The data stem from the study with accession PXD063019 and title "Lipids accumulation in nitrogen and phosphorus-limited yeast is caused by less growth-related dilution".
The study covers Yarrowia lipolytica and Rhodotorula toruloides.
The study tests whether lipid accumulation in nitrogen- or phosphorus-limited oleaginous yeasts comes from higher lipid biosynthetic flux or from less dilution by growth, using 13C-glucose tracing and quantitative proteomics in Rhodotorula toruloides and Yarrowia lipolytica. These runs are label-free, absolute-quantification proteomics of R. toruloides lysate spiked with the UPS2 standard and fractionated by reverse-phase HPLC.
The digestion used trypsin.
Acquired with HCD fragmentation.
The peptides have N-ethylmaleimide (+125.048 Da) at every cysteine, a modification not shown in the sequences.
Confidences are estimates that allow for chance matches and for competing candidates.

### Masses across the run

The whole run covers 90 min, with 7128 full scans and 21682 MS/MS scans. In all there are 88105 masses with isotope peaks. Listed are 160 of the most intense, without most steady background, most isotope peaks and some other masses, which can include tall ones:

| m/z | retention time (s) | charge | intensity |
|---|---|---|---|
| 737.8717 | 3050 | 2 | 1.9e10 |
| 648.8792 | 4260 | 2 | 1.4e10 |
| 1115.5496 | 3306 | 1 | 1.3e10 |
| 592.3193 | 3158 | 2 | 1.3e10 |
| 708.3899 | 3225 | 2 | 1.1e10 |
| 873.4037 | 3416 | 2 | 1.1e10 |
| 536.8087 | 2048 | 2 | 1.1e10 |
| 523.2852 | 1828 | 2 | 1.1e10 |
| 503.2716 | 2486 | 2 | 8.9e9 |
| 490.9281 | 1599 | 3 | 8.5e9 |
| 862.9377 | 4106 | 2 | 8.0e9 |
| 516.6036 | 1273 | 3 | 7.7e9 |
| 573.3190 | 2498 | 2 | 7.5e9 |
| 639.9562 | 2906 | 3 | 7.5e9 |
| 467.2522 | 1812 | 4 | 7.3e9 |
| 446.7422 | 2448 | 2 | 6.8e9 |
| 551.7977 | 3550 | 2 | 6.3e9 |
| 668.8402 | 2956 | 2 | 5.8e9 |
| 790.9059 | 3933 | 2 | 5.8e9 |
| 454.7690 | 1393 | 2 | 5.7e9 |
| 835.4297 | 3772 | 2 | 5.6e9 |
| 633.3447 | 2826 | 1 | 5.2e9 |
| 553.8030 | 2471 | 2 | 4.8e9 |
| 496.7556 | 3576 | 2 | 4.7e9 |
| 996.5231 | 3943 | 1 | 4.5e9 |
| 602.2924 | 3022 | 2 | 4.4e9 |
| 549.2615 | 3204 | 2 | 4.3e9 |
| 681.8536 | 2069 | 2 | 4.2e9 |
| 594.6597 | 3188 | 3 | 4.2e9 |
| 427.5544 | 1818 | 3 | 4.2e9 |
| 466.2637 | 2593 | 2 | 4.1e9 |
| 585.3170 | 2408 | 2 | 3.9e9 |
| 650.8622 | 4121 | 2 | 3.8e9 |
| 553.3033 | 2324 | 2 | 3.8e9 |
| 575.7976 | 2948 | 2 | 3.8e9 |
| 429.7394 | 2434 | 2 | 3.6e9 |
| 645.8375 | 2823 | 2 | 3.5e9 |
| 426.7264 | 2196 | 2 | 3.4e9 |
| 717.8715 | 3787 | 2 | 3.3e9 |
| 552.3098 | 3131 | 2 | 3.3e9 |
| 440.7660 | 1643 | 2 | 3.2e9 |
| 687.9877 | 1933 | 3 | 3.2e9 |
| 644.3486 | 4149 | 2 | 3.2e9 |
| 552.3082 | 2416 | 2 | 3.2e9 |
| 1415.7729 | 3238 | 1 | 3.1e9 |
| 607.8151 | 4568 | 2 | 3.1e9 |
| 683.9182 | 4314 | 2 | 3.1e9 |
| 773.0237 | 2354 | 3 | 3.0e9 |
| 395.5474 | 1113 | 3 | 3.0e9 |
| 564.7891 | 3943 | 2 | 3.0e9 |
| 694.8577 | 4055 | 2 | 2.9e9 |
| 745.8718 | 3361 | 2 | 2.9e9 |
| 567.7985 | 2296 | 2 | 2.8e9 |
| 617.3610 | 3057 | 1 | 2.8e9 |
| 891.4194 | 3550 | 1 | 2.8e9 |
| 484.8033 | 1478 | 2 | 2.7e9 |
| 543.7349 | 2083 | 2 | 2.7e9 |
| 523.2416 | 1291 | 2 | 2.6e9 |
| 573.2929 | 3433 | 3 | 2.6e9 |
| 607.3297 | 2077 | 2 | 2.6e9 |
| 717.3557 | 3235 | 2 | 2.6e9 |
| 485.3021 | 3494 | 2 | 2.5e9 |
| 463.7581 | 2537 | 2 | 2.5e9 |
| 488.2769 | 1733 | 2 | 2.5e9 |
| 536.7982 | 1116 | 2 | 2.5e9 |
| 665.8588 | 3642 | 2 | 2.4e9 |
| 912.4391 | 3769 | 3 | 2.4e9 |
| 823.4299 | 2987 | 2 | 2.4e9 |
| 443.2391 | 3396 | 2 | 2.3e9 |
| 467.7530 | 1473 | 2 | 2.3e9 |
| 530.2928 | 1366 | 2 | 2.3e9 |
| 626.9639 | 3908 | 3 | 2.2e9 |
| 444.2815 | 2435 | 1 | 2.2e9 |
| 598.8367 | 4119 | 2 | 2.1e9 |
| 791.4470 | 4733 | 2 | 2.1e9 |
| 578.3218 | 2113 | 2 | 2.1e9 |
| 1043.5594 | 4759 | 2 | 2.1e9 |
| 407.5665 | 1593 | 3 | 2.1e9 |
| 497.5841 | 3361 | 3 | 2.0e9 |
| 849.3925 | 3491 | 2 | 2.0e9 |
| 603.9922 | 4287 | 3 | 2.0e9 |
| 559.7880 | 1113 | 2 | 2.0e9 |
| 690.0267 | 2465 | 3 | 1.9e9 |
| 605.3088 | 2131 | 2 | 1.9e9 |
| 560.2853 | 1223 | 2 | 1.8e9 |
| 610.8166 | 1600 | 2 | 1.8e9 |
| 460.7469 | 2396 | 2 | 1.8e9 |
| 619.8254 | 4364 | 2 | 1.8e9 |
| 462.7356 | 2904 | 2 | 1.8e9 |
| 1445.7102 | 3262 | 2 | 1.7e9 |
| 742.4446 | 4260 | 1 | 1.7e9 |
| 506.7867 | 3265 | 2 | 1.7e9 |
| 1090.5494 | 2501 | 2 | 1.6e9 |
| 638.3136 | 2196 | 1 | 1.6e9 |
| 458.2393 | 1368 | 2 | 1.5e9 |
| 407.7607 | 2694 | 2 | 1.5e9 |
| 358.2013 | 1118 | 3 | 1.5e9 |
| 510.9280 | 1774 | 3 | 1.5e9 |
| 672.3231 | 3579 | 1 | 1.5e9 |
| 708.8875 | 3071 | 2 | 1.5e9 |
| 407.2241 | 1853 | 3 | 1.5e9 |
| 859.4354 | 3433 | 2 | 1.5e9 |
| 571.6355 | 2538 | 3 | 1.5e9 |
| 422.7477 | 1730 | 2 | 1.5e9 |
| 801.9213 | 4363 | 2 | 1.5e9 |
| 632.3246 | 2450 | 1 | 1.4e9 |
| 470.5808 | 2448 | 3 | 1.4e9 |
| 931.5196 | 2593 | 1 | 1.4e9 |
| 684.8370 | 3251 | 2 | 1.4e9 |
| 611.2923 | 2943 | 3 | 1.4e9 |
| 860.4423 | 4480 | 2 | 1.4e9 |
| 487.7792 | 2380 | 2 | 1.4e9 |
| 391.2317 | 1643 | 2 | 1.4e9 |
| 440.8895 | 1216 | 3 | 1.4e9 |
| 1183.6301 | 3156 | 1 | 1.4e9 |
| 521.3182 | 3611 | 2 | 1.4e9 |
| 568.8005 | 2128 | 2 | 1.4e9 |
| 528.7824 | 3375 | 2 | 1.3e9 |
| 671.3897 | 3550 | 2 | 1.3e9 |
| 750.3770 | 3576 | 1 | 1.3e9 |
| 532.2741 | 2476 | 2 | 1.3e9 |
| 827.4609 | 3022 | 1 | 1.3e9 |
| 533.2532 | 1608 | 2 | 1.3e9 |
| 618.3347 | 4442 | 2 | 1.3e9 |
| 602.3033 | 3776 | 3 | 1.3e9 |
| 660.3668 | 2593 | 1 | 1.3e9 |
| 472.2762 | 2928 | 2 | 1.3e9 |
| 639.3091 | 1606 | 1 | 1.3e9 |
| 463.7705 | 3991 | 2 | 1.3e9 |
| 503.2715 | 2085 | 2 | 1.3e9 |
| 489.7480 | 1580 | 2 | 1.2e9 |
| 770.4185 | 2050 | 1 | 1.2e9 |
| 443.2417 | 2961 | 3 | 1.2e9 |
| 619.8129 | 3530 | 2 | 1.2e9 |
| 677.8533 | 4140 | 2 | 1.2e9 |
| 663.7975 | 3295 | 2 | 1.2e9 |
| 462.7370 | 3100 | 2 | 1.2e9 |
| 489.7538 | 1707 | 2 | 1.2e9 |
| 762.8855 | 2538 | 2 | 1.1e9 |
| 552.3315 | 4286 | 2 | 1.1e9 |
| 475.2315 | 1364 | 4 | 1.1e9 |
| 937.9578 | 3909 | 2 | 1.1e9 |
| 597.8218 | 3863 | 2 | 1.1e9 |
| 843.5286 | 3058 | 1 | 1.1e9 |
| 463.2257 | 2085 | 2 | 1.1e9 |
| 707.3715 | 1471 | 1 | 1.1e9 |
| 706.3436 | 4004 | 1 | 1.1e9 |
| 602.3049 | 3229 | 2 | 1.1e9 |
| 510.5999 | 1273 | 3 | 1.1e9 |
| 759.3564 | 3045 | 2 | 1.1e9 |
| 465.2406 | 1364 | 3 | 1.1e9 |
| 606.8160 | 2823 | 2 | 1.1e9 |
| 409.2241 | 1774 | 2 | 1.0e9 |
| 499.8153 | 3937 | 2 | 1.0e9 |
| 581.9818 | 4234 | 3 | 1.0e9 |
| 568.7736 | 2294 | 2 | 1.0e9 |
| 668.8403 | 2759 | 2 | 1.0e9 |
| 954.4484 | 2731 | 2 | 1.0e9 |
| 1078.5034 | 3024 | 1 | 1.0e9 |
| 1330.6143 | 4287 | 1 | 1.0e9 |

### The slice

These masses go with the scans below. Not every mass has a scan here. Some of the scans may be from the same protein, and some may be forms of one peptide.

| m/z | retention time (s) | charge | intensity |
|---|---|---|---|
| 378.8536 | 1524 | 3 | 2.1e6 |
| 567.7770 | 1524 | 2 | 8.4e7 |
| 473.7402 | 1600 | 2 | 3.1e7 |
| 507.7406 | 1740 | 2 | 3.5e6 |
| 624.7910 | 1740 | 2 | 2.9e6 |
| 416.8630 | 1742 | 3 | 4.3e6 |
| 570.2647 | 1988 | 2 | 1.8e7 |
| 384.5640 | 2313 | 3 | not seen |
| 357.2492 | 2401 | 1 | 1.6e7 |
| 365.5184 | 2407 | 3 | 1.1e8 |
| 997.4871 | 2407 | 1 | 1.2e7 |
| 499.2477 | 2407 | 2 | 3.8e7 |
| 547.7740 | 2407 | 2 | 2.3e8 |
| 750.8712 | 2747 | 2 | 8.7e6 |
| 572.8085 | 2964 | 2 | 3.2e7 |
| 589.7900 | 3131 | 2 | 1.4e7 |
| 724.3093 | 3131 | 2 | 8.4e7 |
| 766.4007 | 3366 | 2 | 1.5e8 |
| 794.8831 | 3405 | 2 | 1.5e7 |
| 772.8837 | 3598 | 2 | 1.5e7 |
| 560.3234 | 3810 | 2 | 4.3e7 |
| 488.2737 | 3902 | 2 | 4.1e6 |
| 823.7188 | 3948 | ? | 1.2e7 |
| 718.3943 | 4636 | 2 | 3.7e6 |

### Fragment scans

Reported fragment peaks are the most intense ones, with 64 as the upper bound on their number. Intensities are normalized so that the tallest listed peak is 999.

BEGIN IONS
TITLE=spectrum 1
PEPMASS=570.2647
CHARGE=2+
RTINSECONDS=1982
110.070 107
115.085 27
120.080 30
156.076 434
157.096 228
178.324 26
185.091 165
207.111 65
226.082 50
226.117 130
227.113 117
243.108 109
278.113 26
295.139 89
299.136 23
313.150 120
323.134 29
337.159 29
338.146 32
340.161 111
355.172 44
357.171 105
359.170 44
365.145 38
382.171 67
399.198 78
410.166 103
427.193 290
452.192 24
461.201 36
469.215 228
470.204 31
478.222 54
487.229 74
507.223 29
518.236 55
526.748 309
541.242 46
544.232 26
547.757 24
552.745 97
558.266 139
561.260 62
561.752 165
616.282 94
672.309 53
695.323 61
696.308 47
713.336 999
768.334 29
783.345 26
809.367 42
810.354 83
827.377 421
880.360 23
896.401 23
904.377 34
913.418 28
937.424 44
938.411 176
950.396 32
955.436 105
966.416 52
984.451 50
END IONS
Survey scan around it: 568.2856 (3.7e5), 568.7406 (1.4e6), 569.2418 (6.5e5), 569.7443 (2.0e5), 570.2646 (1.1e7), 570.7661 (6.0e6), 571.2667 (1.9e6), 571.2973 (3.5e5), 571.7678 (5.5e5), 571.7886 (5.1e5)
Explained peaks: 156.08 (y1) | 227.11 (y2) | 355.17 (y3) | 469.22 (y4) | 616.28 (y5) | 713.34 (y6) | 357.17 (y6²⁺) | 827.38 (y7) | 955.44 (y8) | 478.22 (y8²⁺) | 526.75 (y9²⁺) | 185.09 (b2) | 313.15 (b3) | 427.19 (b4) | 913.42 (b8) | 984.45 (b9) | 337.16 (y3-H2O) | 338.15 (y3-NH3) | 452.19 (y4-NH3) | 696.31 (y6-NH3) | 810.35 (y7-NH3) | 938.41 (y8-NH3) | 518.24 (y9-NH3²⁺) | 295.14 (b3-H2O) | 410.17 (b4-NH3) | 507.22 (b5-NH3) | 768.33 (b7-NH3) | 157.10 (a2) | 399.20 (a4) | 561.26 (precursor-H2O²⁺) | 561.75 (precursor-NH3²⁺) | 226.12 (internal PQ) | 243.11 (internal QN) | 340.16 (internal PQN) | 359.17 (internal NPF) | 487.23 (internal QNPF) | 558.27 (internal PFNQA) | 110.07 (Imm-H) | 120.08 (Imm-F)
Sequence: SPQNPFNQAH, probability 0.99
From: DUF1014-domain-containing protein (AAT19DRAFT_11983, A0A2T0AEY3)

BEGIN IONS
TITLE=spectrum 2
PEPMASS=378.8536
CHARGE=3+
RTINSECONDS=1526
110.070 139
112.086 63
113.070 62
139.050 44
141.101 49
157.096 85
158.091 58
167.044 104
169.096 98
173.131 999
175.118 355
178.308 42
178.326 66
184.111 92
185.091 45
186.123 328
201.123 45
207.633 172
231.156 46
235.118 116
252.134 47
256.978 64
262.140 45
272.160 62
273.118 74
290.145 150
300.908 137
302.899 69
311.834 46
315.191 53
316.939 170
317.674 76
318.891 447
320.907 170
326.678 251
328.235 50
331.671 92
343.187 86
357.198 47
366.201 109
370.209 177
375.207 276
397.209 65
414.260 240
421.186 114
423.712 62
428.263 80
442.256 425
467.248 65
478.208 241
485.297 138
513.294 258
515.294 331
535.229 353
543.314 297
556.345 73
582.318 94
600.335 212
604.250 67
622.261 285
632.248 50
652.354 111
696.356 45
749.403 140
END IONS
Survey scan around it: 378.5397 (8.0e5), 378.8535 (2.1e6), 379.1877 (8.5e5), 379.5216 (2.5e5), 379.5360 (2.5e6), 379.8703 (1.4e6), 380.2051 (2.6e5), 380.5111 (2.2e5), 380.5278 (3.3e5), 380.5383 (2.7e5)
Explained peaks: 175.12 (y1) | 290.15 (y2) | 421.19 (y3) | 478.21 (y4) | 535.23 (y5) | 622.26 (y6) | 343.19 (b2) | 442.26 (b3) | 513.29 (b4) | 158.09 (y1-NH3) | 273.12 (y2-NH3) | 604.25 (y6-H2O) | 582.32 (b5-H2O) | 696.36 (b7-H2O) | 315.19 (a2) | 414.26 (a3) | 485.30 (a4) | 112.09 (Imm-R-NH3)
Sequence: RWVASGGMDR, probability 0.99
From: Ribosome biogenesis protein YTM1 (YTM1, A0A2T0AAQ5)

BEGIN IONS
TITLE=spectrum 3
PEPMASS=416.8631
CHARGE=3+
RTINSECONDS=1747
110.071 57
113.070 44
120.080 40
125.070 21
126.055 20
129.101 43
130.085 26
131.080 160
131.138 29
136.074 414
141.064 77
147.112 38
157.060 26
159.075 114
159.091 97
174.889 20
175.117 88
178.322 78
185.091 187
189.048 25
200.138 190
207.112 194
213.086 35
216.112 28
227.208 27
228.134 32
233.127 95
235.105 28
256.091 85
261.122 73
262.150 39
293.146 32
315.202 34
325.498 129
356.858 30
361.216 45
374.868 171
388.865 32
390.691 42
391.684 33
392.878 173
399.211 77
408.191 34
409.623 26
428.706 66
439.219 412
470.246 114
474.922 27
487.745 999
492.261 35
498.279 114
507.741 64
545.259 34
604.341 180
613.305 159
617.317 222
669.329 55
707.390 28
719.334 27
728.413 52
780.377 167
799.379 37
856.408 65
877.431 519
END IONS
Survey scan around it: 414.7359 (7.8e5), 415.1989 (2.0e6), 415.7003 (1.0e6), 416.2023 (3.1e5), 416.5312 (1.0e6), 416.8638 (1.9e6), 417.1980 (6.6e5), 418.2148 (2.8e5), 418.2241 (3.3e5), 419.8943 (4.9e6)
Explained peaks: 175.12 (y1) | 361.22 (y3) | 498.28 (y4) | 613.31 (y5) | 799.38 (y6) | 856.41 (y7) | 428.71 (y7²⁺) | 507.74 (y9²⁺) | 235.11 (b2) | 391.68 (y6-NH3²⁺) | 207.11 (a2) | 110.07 (Imm-H) | 136.07 (Imm-Y) | 159.09 (Imm-W)
Sequence: AYSAGWDHSVR, probability 0.95
From: Ribosome biogenesis protein YTM1 (YTM1, A0A2T0AAQ5)
Likely interfering peptide: ASDPPYFAHSR [z=3] - 159.08 (b2) | 262.15 (y2) | 399.21 (y3) | 470.25 (y4) | 617.32 (y5) | 780.38 (y6) | 877.43 (y7)

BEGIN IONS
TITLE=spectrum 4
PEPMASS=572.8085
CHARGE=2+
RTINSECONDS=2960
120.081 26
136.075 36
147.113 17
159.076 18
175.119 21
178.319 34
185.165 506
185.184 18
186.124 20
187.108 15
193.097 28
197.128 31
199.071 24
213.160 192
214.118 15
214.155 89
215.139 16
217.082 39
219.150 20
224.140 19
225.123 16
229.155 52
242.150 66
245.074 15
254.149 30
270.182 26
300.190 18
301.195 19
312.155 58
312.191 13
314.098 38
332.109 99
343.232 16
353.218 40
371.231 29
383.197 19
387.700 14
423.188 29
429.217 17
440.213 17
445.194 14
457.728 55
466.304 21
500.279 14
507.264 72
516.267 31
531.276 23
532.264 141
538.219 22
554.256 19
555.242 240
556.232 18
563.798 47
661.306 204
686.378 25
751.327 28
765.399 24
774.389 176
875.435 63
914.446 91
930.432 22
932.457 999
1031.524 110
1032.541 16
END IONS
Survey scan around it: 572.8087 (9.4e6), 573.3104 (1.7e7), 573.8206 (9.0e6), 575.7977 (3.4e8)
Explained peaks: 175.12 (y1) | 532.26 (y4) | 661.31 (y5) | 774.39 (y6) | 387.70 (y6²⁺) | 875.44 (y7) | 932.46 (y8) | 1031.52 (y9) | 516.27 (y9²⁺) | 213.16 (b2) | 270.18 (b3) | 371.23 (b4) | 429.22 (y7-H2O²⁺) | 914.45 (y8-H2O) | 457.73 (y8-H2O²⁺) | 507.26 (y9-H2O²⁺) | 353.22 (b4-H2O) | 466.30 (b5-H2O) | 185.17 (a2) | 343.23 (a4) | 563.80 (precursor-H2O²⁺) | 159.08 (internal GT) | 197.13 (internal TL-H2O) | 215.14 (internal TL)
Sequence: IVGTLEGNWR, probability 0.99
From: FGENESH: predicted gene_10.163 protein (FGENESH: predicted gene_10.163, A0A0K3CLZ5)

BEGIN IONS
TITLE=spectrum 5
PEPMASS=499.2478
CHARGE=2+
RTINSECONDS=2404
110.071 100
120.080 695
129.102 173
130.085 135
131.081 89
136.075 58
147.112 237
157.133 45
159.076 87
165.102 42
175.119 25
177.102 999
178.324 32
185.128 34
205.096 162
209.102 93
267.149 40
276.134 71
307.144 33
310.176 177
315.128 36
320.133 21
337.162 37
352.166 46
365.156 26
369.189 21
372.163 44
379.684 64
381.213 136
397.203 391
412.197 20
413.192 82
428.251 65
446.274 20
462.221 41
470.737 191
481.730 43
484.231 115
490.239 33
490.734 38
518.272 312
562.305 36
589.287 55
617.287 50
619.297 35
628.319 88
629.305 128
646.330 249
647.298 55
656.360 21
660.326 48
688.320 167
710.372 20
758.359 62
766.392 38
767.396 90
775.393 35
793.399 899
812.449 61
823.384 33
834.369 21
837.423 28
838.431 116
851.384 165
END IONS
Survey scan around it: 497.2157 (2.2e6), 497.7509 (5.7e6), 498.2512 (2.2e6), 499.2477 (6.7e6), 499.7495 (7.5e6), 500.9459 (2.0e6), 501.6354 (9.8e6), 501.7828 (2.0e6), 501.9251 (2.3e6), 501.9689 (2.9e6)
Explained peaks: 147.11 (y1) | 310.18 (y2) | 381.21 (y3) | 518.27 (y4) | 646.33 (y5) | 793.40 (y6) | 397.20 (y6²⁺) | 470.74 (y7²⁺) | 205.10 (b2) | 352.17 (b3) | 617.29 (b5) | 688.32 (b6) | 851.38 (b7) | 129.10 (y1-H2O) | 130.09 (y1-NH3) | 629.31 (y5-NH3) | 177.10 (a2) | 589.29 (a5) | 660.33 (a6) | 823.38 (a7) | 490.24 (precursor-H2O²⁺) | 490.73 (precursor-NH3²⁺) | 209.10 (internal HA) | 276.13 (internal FQ) | 337.16 (internal QHA) | 372.16 (internal HAY) | 413.19 (internal FQH) | 484.23 (internal FQHA) | 110.07 (Imm-H) | 120.08 (Imm-F) | 136.08 (Imm-Y)
Sequence: GFFQHAYK, probability 0.99
From: 26S proteasome non-ATPase regulatory subunit 3 (AAT19DRAFT_11805, A0A2S9ZVL0)

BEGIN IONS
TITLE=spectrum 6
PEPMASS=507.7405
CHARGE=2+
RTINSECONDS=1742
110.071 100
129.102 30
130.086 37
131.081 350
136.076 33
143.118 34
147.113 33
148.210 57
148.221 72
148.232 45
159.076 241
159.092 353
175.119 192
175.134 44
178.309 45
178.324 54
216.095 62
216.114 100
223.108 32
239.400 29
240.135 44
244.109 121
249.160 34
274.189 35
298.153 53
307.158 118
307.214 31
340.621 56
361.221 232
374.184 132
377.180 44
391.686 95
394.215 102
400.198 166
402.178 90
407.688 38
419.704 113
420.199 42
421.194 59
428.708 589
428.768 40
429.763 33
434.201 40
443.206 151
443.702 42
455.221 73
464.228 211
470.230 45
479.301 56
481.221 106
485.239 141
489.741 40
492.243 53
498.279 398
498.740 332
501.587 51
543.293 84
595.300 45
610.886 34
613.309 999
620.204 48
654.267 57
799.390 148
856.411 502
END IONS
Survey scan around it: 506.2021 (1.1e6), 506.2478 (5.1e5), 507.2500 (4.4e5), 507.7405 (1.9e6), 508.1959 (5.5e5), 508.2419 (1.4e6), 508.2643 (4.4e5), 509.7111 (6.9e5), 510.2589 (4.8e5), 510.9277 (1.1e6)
Compared with scan 3, this peptide measures about 234.10 Da lighter. The two peak together, so the shorter may have broken off the longer in the ion source. Shared peaks include scan 3's y1, y3, y4, y5, y6, y7 and y7²⁺.
Explained peaks: 175.12 (y1) | 274.19 (y2) | 361.22 (y3) | 498.28 (y4) | 613.31 (y5) | 307.16 (y5²⁺) | 799.39 (y6) | 400.20 (y6²⁺) | 856.41 (y7) | 428.71 (y7²⁺) | 464.23 (y8²⁺) | 159.08 (b2) | 402.18 (b4) | 654.27 (b6) | 595.30 (y5-H2O) | 298.15 (y5-H2O²⁺) | 391.69 (y6-NH3²⁺) | 419.70 (y7-H2O²⁺) | 420.20 (y7-NH3²⁺) | 455.22 (y8-H2O²⁺) | 131.08 (a2) | 374.18 (a4) | 498.74 (precursor-H2O²⁺) | 216.11 (internal GW-CO) | 244.11 (internal GW) | 110.07 (Imm-H) | 159.09 (Imm-W)
Sequence: SAGWDHSVR, probability 0.99
From: Ribosome biogenesis protein YTM1 (YTM1, A0A2T0AAQ5)

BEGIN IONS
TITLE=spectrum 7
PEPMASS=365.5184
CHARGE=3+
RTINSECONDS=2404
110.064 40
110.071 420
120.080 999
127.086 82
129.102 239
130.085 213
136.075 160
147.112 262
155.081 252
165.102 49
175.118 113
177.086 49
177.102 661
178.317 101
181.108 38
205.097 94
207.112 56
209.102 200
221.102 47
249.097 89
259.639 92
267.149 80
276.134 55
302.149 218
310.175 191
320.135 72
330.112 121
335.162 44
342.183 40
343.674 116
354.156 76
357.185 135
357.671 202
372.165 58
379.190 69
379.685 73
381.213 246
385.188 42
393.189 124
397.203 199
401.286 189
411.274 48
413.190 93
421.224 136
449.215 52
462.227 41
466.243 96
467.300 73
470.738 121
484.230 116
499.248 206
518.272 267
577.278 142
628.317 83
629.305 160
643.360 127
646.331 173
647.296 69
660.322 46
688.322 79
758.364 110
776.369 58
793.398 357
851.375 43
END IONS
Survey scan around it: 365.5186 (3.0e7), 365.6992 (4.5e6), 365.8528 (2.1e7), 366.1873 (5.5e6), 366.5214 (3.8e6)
Relative to scan 5, this peptide measures about 97.05 Da heavier. The two peak together, so the shorter may have broken off the longer in the ion source. Recurring here: that scan's y1, y2, y3, y4, y5, y6, y6²⁺ and y7²⁺. Shifted by that mass: that scan's b2 to 302.15 (b3 here), b3 to 449.22 (b4 here).
Explained peaks: 147.11 (y1) | 310.18 (y2) | 381.21 (y3) | 518.27 (y4) | 259.64 (y4²⁺) | 646.33 (y5) | 793.40 (y6) | 397.20 (y6²⁺) | 470.74 (y7²⁺) | 499.25 (y8²⁺) | 155.08 (b2) | 302.15 (b3) | 449.22 (b4) | 577.28 (b5) | 357.67 (b6²⁺) | 393.19 (b7²⁺) | 129.10 (y1-H2O) | 130.09 (y1-NH3) | 629.31 (y5-NH3) | 776.37 (y6-NH3) | 462.23 (y7-NH3²⁺) | 127.09 (a2) | 421.22 (a4) | 177.10 (internal GF-CO) | 181.11 (internal HA-CO) | 205.10 (internal GF) | 209.10 (internal HA) | 276.13 (internal FQ) | 372.17 (internal HAY) | 413.19 (internal FQH) | 484.23 (internal FQHA) | 110.07 (Imm-H) | 120.08 (Imm-F) | 136.08 (Imm-Y)
Sequence: PGFFQHAYK, probability 0.99
From: 26S proteasome non-ATPase regulatory subunit 3 (AAT19DRAFT_11805, A0A2S9ZVL0)

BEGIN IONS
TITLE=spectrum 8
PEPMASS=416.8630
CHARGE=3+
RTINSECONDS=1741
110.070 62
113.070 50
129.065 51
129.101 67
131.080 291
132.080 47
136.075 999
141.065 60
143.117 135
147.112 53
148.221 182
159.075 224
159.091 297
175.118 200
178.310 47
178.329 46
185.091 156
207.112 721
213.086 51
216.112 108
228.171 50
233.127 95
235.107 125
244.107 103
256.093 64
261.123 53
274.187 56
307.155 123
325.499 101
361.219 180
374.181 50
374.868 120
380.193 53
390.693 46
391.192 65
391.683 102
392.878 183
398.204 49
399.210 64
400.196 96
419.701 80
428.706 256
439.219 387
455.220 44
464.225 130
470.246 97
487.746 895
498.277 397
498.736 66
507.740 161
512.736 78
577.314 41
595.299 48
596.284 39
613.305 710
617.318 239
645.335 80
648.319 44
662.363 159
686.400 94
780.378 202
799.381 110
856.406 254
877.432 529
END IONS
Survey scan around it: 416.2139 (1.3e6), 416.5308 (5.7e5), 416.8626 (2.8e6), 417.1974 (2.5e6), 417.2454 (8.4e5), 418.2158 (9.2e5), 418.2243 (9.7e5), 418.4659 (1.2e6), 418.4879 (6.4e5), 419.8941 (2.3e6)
Same precursor as scan 3 and at about the same time. Shared peaks include that scan's y1, y3, y4, y5, y6, y7, y7²⁺ and y9²⁺.
Explained peaks: 175.12 (y1) | 274.19 (y2) | 361.22 (y3) | 498.28 (y4) | 613.31 (y5) | 307.16 (y5²⁺) | 799.38 (y6) | 400.20 (y6²⁺) | 856.41 (y7) | 428.71 (y7²⁺) | 464.23 (y8²⁺) | 507.74 (y9²⁺) | 235.11 (b2) | 595.30 (y5-H2O) | 596.28 (y5-NH3) | 391.19 (y6-H2O²⁺) | 391.68 (y6-NH3²⁺) | 419.70 (y7-H2O²⁺) | 455.22 (y8-H2O²⁺) | 498.74 (y9-H2O²⁺) | 207.11 (a2) | 129.07 (internal AG) | 131.08 (internal SA-CO) | 141.07 (internal SA-H2O) | 159.08 (internal SA) | 216.11 (internal GW-CO) | 244.11 (internal GW) | 110.07 (Imm-H) | 136.08 (Imm-Y) | 159.09 (Imm-W)
Sequence: AYSAGWDHSVR, probability 0.99
From: Ribosome biogenesis protein YTM1 (YTM1, A0A2T0AAQ5)

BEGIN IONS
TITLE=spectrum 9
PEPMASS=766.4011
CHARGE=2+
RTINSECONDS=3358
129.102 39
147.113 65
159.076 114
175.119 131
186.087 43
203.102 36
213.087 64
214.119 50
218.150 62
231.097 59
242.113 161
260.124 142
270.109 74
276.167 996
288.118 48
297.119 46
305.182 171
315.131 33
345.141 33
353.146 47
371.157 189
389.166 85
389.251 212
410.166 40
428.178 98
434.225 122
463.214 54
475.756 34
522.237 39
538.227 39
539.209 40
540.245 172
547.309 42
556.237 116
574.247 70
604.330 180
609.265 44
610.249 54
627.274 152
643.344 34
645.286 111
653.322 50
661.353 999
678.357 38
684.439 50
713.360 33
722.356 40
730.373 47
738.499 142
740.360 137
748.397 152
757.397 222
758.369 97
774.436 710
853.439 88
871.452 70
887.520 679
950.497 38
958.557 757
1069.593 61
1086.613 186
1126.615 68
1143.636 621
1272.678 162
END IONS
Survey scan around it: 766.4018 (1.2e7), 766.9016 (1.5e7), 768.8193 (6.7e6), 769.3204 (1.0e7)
Explained peaks: 147.11 (y1) | 218.15 (y2) | 305.18 (y3) | 434.23 (y4) | 547.31 (y5) | 604.33 (y6) | 661.35 (y7) | 774.44 (y8) | 887.52 (y9) | 958.56 (y10) | 1086.61 (y11) | 1143.64 (y12) | 1272.68 (y13) | 159.08 (b2) | 260.12 (b3) | 389.17 (b4) | 574.25 (b6) | 645.29 (b7) | 758.37 (b8) | 871.45 (b9) | 129.10 (y1-H2O) | 643.34 (y7-H2O) | 1069.59 (y11-NH3) | 1126.62 (y12-NH3) | 678.36 (y14-H2O²⁺) | 242.11 (b3-H2O) | 371.16 (b4-H2O) | 428.18 (b5-H2O) | 556.24 (b6-H2O) | 627.27 (b7-H2O) | 740.36 (b8-H2O) | 853.44 (b9-H2O) | 730.37 (a8) | 757.40 (precursor-H2O²⁺) | 186.09 (internal GQ) | 203.10 (internal TE-CO) | 213.09 (internal TE-H2O) | 231.10 (internal TE) | 270.11 (internal GTE-H2O) | 288.12 (internal GTE) | 297.12 (internal EGQ-H2O) | 315.13 (internal EGQ) | 345.14 (internal GTEG)
Sequence: TGTEGQALIGGLESAK, probability 0.99
From: non-specific serine/threonine protein kinase (FGENESH: predicted gene_3.7, A0A0K3CAX0)

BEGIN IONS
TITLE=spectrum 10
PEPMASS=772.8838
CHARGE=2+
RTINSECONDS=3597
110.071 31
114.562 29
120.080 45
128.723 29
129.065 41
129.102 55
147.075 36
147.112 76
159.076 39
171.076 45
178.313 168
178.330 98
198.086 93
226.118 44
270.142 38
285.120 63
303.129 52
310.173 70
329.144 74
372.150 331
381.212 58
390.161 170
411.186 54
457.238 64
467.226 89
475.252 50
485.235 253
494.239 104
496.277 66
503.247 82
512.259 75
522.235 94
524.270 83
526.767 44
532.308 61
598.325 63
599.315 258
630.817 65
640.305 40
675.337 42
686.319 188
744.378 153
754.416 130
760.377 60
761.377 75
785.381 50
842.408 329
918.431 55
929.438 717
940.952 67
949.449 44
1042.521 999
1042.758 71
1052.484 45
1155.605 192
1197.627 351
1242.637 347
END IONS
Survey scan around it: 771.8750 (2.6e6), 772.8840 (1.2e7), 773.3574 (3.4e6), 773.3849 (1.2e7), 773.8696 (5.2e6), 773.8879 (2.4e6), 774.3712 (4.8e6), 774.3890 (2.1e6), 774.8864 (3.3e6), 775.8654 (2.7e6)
Explained peaks: 147.11 (y1) | 310.17 (y2) | 381.21 (y3) | 512.26 (y4) | 686.32 (y6) | 785.38 (y7) | 842.41 (y8) | 929.44 (y9) | 1042.52 (y10) | 1155.61 (y11) | 1242.64 (y12) | 303.13 (b3) | 390.16 (b4) | 503.25 (b5) | 760.38 (b8) | 129.10 (y1-H2O) | 494.24 (y4-H2O) | 285.12 (b3-H2O) | 372.15 (b4-H2O) | 485.24 (b5-H2O) | 598.33 (b6-H2O) | 599.32 (b6-NH3) | 147.08 (a2) | 475.25 (a5)
Sequence: SSQSIISGVSSMAYK, probability 0.99
From: FGENESH: predicted gene_6.347 protein (FGENESH: predicted gene_6.347, A0A0K3CCT2)

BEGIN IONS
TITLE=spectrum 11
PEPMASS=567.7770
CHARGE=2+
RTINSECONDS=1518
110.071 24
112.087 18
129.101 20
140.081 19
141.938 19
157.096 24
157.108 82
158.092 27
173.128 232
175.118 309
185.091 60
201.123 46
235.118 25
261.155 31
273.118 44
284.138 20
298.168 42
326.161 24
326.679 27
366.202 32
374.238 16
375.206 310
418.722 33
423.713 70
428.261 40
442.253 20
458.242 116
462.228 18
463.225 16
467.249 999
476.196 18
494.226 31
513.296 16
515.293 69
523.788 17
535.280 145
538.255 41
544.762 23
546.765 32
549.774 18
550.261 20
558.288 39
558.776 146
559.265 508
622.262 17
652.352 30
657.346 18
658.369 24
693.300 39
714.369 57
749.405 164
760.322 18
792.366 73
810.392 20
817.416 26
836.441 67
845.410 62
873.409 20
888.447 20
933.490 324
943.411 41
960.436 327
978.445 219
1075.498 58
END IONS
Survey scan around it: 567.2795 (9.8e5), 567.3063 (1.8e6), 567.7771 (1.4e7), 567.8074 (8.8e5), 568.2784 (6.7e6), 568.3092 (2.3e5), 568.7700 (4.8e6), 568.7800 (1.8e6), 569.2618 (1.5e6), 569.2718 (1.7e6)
Same neutral mass as scan 2, at another charge and at about the same time. The peaks in common include that scan's b3, b4, y1 and y6.
Explained peaks: 175.12 (y1) | 622.26 (y6) | 693.30 (y7) | 792.37 (y8) | 978.45 (y9) | 442.25 (b3) | 513.30 (b4) | 657.35 (b6) | 714.37 (b7) | 845.41 (b8) | 960.44 (b9) | 157.11 (y1-H2O) | 158.09 (y1-NH3) | 273.12 (y2-NH3) | 326.16 (b2-NH3) | 943.41 (b9-NH3) | 817.42 (a8) | 558.78 (precursor-H2O²⁺) | 559.27 (precursor-NH3²⁺) | 112.09 (Imm-R-NH3)
Sequence: RWVASGGMDR, probability 0.99
From: Ribosome biogenesis protein YTM1 (YTM1, A0A2T0AAQ5)

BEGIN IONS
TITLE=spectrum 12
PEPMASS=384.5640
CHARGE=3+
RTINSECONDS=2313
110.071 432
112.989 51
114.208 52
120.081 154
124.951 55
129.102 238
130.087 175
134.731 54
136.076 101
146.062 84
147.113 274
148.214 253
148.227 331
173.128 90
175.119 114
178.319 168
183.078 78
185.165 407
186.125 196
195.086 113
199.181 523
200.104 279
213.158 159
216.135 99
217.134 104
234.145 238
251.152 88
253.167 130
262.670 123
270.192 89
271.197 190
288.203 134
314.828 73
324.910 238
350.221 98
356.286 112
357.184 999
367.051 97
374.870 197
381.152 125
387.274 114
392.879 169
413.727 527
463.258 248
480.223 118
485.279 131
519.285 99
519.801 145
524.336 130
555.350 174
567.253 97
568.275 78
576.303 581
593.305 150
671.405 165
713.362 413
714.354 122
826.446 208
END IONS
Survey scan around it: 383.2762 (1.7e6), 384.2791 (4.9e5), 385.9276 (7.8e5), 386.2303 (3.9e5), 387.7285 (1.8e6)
Explained peaks: 147.11 (y1) | 234.15 (y2) | 519.29 (y5) | 576.30 (y6) | 713.36 (y7) | 357.18 (y7²⁺) | 826.45 (y8) | 413.73 (y8²⁺) | 463.26 (y9²⁺) | 519.80 (y10²⁺) | 129.10 (y1-H2O) | 130.09 (y1-NH3) | 216.14 (y2-H2O) | 199.18 (a2) | 185.17 (internal LV-CO) | 213.16 (internal LV) | 251.15 (internal LH) | 350.22 (internal VLH) | 381.15 (internal HGGE) | 110.07 (Imm-H)
Sequence: LLVLHGGEVSK, probability 0.99
From: BY PROTMAP: gi|647401808|emb|CDR48163.1| RHTO0S16e02608g1_1 [Rhodosporidium toruloides] (FGENESH: predicted gene_2.224, A0A0K3C686)

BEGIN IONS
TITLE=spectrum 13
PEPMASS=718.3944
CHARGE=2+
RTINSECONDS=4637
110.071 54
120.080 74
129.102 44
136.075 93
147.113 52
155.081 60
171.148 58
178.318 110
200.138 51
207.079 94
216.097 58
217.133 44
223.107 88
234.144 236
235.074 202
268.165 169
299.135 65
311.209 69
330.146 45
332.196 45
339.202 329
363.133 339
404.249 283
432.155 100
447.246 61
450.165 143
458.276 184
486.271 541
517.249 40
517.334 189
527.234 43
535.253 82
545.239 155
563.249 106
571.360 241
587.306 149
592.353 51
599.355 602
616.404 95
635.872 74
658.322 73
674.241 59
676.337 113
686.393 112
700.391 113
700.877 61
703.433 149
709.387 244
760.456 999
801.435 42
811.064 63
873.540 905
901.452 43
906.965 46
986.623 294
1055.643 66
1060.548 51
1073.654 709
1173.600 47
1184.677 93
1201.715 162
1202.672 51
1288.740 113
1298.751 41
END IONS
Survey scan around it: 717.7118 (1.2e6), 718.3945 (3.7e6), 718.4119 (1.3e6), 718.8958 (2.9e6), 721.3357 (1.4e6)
Explained peaks: 147.11 (y1) | 234.14 (y2) | 404.25 (y4) | 517.33 (y5) | 616.40 (y6) | 703.43 (y7) | 760.46 (y8) | 873.54 (y9) | 986.62 (y10) | 1073.65 (y11) | 1201.72 (y12) | 1288.74 (y13) | 235.07 (b2) | 363.13 (b3) | 450.17 (b4) | 563.25 (b5) | 676.34 (b6) | 129.10 (y1-H2O) | 1055.64 (y11-H2O) | 1184.68 (y12-NH3) | 592.35 (y12-H2O²⁺) | 635.87 (y13-H2O²⁺) | 299.14 (b3-CH4SO) | 432.16 (b4-H2O) | 545.24 (b5-H2O) | 658.32 (b6-H2O) | 901.45 (b9-H2O) | 207.08 (a2) | 535.25 (a5) | 686.39 (precursor-CH4SO²⁺) | 709.39 (precursor-H2O²⁺) | 216.10 (internal SQ)
Sequence: M[Oxidation]SQSLLGSVIGLSK, probability 0.99
From: polynucleotide adenylyltransferase (RHTO0S_10e05446g, A0A061B6Y4)

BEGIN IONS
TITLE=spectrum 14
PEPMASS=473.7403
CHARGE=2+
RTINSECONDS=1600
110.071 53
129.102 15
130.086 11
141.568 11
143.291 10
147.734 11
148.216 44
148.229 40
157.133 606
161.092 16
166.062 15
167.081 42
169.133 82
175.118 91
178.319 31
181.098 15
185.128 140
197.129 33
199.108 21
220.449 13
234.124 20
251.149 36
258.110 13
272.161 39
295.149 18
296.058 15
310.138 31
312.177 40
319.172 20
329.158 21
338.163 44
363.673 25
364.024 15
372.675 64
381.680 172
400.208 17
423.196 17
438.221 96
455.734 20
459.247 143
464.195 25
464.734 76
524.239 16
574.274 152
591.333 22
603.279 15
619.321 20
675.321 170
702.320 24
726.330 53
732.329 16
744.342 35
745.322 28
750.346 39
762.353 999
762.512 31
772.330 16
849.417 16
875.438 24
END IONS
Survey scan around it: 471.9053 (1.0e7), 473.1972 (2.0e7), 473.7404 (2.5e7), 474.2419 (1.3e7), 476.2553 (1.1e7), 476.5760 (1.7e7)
Explained peaks: 175.12 (y1) | 312.18 (y2) | 459.25 (y3) | 574.27 (y4) | 675.32 (y5) | 338.16 (y5²⁺) | 762.35 (y6) | 381.68 (y6²⁺) | 875.44 (y7) | 438.22 (y7²⁺) | 185.13 (b2) | 272.16 (b3) | 295.15 (y2-NH3) | 329.16 (y5-H2O²⁺) | 744.34 (y6-H2O) | 745.32 (y6-NH3) | 372.68 (y6-H2O²⁺) | 157.13 (a2) | 464.73 (precursor-H2O²⁺) | 110.07 (Imm-H)
Sequence: ALSTDFHR, probability 0.99
From: BY PROTMAP: gi|647401808|emb|CDR48163.1| RHTO0S16e02608g1_1 [Rhodosporidium toruloides] (FGENESH: predicted gene_2.224, A0A0K3C686)

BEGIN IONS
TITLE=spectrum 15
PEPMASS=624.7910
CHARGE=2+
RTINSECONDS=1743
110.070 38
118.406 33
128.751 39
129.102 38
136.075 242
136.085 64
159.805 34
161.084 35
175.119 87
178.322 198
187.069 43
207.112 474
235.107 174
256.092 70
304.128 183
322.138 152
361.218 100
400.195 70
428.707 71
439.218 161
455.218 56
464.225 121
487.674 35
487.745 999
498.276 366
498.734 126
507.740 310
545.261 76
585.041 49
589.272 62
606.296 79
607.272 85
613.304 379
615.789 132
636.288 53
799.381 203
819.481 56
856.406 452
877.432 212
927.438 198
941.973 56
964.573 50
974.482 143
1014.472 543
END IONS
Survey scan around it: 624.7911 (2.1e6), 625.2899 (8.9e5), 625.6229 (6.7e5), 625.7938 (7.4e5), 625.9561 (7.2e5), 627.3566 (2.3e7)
Same neutral mass as scan 3, at another charge and at about the same time. The peaks in common include that scan's y1, y3, y4, y5, y6, y7, y7²⁺ and y9²⁺.
Explained peaks: 175.12 (y1) | 361.22 (y3) | 498.28 (y4) | 613.30 (y5) | 799.38 (y6) | 400.20 (y6²⁺) | 856.41 (y7) | 428.71 (y7²⁺) | 927.44 (y8) | 464.23 (y8²⁺) | 1014.47 (y9) | 507.74 (y9²⁺) | 589.27 (y10²⁺) | 235.11 (b2) | 322.14 (b3) | 455.22 (y8-H2O²⁺) | 498.73 (y9-H2O²⁺) | 304.13 (b3-H2O) | 207.11 (a2) | 615.79 (precursor-H2O²⁺) | 110.07 (Imm-H) | 136.08 (Imm-Y)
Sequence: AYSAGWDHSVR, probability 0.99
From: Ribosome biogenesis protein YTM1 (YTM1, A0A2T0AAQ5)

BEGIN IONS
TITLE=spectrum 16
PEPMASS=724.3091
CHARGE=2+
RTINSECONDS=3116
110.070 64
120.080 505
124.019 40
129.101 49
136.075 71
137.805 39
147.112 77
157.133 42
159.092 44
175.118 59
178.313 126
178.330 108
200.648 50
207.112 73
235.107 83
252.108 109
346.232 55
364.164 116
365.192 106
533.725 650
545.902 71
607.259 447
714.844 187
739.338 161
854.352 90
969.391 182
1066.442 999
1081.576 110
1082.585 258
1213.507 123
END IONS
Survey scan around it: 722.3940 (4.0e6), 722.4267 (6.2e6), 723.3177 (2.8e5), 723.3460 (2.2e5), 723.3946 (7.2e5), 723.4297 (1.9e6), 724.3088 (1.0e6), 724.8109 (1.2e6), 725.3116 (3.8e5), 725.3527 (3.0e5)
Explained peaks: 175.12 (y1) | 739.34 (y6) | 969.39 (y8) | 1066.44 (y9) | 533.73 (y9²⁺) | 1213.51 (y10) | 607.26 (y10²⁺) | 235.11 (b2) | 364.16 (b3-H2O) | 207.11 (a2) | 120.08 (Imm-F) | 136.08 (Imm-Y)
Sequence: FSFPDDGQYSER, probability 0.99
From: non-specific serine/threonine protein kinase (FGENESH: predicted gene_3.7, A0A0K3CAX0)

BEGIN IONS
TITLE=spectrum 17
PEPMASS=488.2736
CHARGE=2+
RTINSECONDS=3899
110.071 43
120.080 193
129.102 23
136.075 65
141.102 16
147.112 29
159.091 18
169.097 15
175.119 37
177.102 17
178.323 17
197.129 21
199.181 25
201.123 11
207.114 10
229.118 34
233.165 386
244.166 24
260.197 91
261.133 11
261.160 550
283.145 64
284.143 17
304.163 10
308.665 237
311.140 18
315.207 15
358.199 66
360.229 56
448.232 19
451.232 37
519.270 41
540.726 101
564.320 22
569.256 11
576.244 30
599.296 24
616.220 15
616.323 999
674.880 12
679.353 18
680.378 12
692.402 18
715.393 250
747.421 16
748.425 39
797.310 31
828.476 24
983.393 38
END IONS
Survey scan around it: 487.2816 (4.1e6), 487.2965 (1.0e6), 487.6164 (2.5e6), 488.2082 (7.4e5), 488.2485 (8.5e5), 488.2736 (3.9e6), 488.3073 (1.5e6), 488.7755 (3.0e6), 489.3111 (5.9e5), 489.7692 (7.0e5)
Explained peaks: 175.12 (y1) | 448.23 (y3) | 519.27 (y4) | 616.32 (y5) | 308.67 (y5²⁺) | 715.39 (y6) | 358.20 (y6²⁺) | 828.48 (y7) | 261.16 (b2) | 360.23 (b3) | 599.30 (y5-NH3) | 233.17 (a2) | 141.10 (internal PA-CO) | 169.10 (internal PA) | 197.13 (internal VP) | 120.08 (Imm-F) | 159.09 (Imm-W)
Sequence: FLVPASWR, probability 0.99
From: Ribosome biogenesis protein YTM1 (YTM1, A0A2T0AAQ5)

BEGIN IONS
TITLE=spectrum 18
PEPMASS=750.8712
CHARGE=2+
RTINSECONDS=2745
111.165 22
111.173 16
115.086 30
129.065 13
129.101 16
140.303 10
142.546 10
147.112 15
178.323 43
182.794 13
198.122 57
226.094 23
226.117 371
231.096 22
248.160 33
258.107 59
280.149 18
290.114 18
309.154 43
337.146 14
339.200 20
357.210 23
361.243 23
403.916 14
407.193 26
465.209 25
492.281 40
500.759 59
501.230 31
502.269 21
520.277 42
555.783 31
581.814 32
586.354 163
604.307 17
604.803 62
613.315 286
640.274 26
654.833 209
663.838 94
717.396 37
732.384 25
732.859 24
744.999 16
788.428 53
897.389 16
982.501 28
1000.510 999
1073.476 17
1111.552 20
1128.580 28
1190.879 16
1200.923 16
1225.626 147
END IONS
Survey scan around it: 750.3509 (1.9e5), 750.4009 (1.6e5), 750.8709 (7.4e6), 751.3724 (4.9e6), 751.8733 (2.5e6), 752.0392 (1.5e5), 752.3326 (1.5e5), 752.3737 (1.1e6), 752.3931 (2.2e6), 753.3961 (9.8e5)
Explained peaks: 147.11 (y1) | 248.16 (y2) | 361.24 (y3) | 586.35 (y5) | 717.40 (y6) | 788.43 (y7) | 1000.51 (y9) | 500.76 (y9²⁺) | 1128.58 (y10) | 1225.63 (y11) | 613.32 (y11²⁺) | 663.84 (y12²⁺) | 501.23 (b5) | 129.10 (y1-H2O) | 982.50 (y9-H2O) | 1111.55 (y10-NH3) | 555.78 (y10-H2O²⁺) | 604.31 (y11-H2O²⁺) | 604.80 (y11-NH3²⁺) | 654.83 (y12-H2O²⁺) | 258.11 (b3-H2O) | 198.12 (internal PQ-CO) | 226.12 (internal PQ) | 339.20 (internal PQL) | 640.27 (internal PQPDAM)
Sequence: SSTPQPDAMPQLTK, probability 0.99
From: FGENESH: predicted gene_10.163 protein (FGENESH: predicted gene_10.163, A0A0K3CLZ5)

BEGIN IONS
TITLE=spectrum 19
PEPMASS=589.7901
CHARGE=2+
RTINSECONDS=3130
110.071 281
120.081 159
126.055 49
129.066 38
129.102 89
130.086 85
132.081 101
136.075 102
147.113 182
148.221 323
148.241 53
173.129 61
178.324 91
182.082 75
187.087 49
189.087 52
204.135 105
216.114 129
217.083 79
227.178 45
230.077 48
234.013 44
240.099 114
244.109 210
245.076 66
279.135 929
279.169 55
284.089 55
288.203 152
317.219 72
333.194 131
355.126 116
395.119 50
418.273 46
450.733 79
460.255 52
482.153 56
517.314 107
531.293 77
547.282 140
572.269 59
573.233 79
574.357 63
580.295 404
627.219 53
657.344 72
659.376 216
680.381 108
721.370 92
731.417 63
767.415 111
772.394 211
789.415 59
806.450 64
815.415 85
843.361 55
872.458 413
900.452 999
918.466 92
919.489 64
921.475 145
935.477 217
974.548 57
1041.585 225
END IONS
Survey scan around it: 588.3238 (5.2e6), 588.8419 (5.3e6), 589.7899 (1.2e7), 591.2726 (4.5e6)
Explained peaks: 182.08 (y1) | 279.14 (y2) | 935.48 (y7) | 244.11 (b2) | 547.28 (b4) | 772.39 (b6) | 900.45 (b7) | 450.73 (b7²⁺) | 216.11 (a2) | 872.46 (a7) | 120.08 (Imm-F) | 136.08 (Imm-Y)
Sequence: GWFRPQQPY, probability 0.95
From: polynucleotide adenylyltransferase (RHTO0S_10e05446g, A0A061B6Y4)

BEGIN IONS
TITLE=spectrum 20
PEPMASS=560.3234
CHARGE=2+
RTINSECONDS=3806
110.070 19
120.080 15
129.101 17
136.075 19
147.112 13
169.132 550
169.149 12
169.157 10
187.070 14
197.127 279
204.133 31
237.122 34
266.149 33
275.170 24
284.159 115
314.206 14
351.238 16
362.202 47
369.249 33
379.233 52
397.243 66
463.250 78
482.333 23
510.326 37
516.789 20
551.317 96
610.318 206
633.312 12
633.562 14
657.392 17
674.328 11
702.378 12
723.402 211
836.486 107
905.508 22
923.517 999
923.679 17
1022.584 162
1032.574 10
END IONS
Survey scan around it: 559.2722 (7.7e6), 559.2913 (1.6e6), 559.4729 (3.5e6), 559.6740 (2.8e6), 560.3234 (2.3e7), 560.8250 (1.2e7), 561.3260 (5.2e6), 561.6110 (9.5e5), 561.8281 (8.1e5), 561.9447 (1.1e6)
Explained peaks: 147.11 (y1) | 204.13 (y2) | 275.17 (y3) | 362.20 (y4) | 463.25 (y5) | 610.32 (y6) | 723.40 (y7) | 836.49 (y8) | 923.52 (y9) | 1022.58 (y10) | 197.13 (b2) | 284.16 (b3) | 397.24 (b4) | 510.33 (b5) | 657.39 (b6) | 129.10 (y1-H2O) | 905.51 (y9-H2O) | 266.15 (b3-H2O) | 379.23 (b4-H2O) | 169.13 (a2) | 369.25 (a4) | 482.33 (a5) | 551.32 (precursor-H2O²⁺) | 314.21 (internal SLL) | 120.08 (Imm-F)
Sequence: PVSLLFTSAGK, probability 0.99
From: BY PROTMAP: gi|647401808|emb|CDR48163.1| RHTO0S16e02608g1_1 [Rhodosporidium toruloides] (FGENESH: predicted gene_2.224, A0A0K3C686)

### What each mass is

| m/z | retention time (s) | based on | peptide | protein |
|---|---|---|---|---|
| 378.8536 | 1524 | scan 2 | RWVASGGMDR | YTM1 |
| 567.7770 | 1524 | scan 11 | RWVASGGMDR | YTM1 |
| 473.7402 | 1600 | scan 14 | ALSTDFHR | BY PROTMAP: gi|647401808|emb|CDR48163.1| RHTO0S16e02608g1_1 [Rhodosporidium toruloides] (A0A0K3C686) |
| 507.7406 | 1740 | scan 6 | SAGWDHSVR | YTM1 |
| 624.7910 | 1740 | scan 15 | AYSAGWDHSVR | YTM1 |
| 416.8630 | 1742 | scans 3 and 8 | AYSAGWDHSVR | YTM1 |
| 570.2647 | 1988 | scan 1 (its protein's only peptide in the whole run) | SPQNPFNQAH | DUF1014-domain-containing protein (A0A2T0AEY3) (rests on one peptide) |
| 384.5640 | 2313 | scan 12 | LLVLHGGEVSK | BY PROTMAP: gi|647401808|emb|CDR48163.1| RHTO0S16e02608g1_1 [Rhodosporidium toruloides] (A0A0K3C686) |
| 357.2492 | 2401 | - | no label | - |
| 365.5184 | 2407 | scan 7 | PGFFQHAYK | 26S proteasome non-ATPase regulatory subunit 3 (A0A2S9ZVL0) |
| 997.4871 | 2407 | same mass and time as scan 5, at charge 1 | GFFQHAYK | 26S proteasome non-ATPase regulatory subunit 3 (A0A2S9ZVL0) |
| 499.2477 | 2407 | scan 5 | GFFQHAYK | 26S proteasome non-ATPase regulatory subunit 3 (A0A2S9ZVL0) |
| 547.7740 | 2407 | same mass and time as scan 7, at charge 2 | PGFFQHAYK | 26S proteasome non-ATPase regulatory subunit 3 (A0A2S9ZVL0) |
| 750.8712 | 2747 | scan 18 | SSTPQPDAMPQLTK | FGENESH: predicted gene_10.163 protein (A0A0K3CLZ5) |
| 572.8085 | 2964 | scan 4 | IVGTLEGNWR | FGENESH: predicted gene_10.163 protein (A0A0K3CLZ5) |
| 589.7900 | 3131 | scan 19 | GWFRPQQPY | polynucleotide adenylyltransferase (A0A061B6Y4) |
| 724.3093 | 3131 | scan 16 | FSFPDDGQYSER | non-specific serine/threonine protein kinase (A0A0K3CAX0) |
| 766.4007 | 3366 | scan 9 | TGTEGQALIGGLESAK | non-specific serine/threonine protein kinase (A0A0K3CAX0) |
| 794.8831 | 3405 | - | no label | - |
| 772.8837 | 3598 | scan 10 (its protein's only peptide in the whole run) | SSQSIISGVSSMAYK | FGENESH: predicted gene_6.347 protein (A0A0K3CCT2) (rests on one peptide) |
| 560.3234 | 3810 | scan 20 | PVSLLFTSAGK | BY PROTMAP: gi|647401808|emb|CDR48163.1| RHTO0S16e02608g1_1 [Rhodosporidium toruloides] (A0A0K3C686) |
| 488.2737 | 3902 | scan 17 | FLVPASWR | YTM1 |
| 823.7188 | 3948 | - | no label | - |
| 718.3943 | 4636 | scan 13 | M[Oxidation]SQSLLGSVIGLSK | polynucleotide adenylyltransferase (A0A061B6Y4) |

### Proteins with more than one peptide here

- Scans 2, 3, 6, 8, 11, 15 and 17: 4 peptides of Ribosome biogenesis protein YTM1 (YTM1, A0A2T0AAQ5). These scans cover residues 45-52, 181-190 and 317-327 of its 480 residues.
- Scans 4 and 18: 2 peptides of FGENESH: predicted gene_10.163 protein (FGENESH: predicted gene_10.163, A0A0K3CLZ5). These scans cover residues 32-45 and 469-478 of its 606 residues.
- Scans 5 and 7: 2 peptides of 26S proteasome non-ATPase regulatory subunit 3 (AAT19DRAFT_11805, A0A2S9ZVL0). These scans cover residues 329-337 of its 565 residues.
- Scans 9 and 16: 2 peptides of non-specific serine/threonine protein kinase (FGENESH: predicted gene_3.7, A0A0K3CAX0). These scans cover residues 217-232 and 396-407 of its 441 residues.
- Scans 12, 14 and 20: 3 peptides of BY PROTMAP: gi|647401808|emb|CDR48163.1| RHTO0S16e02608g1_1 [Rhodosporidium toruloides] (FGENESH: predicted gene_2.224, A0A0K3C686). These scans cover residues 157-167, 174-181 and 209-219 of its 252 residues.
- Scans 13 and 19: 2 peptides of polynucleotide adenylyltransferase (RHTO0S_10e05446g, A0A061B6Y4). These scans cover residues 467-475 and 548-561 of its 846 residues.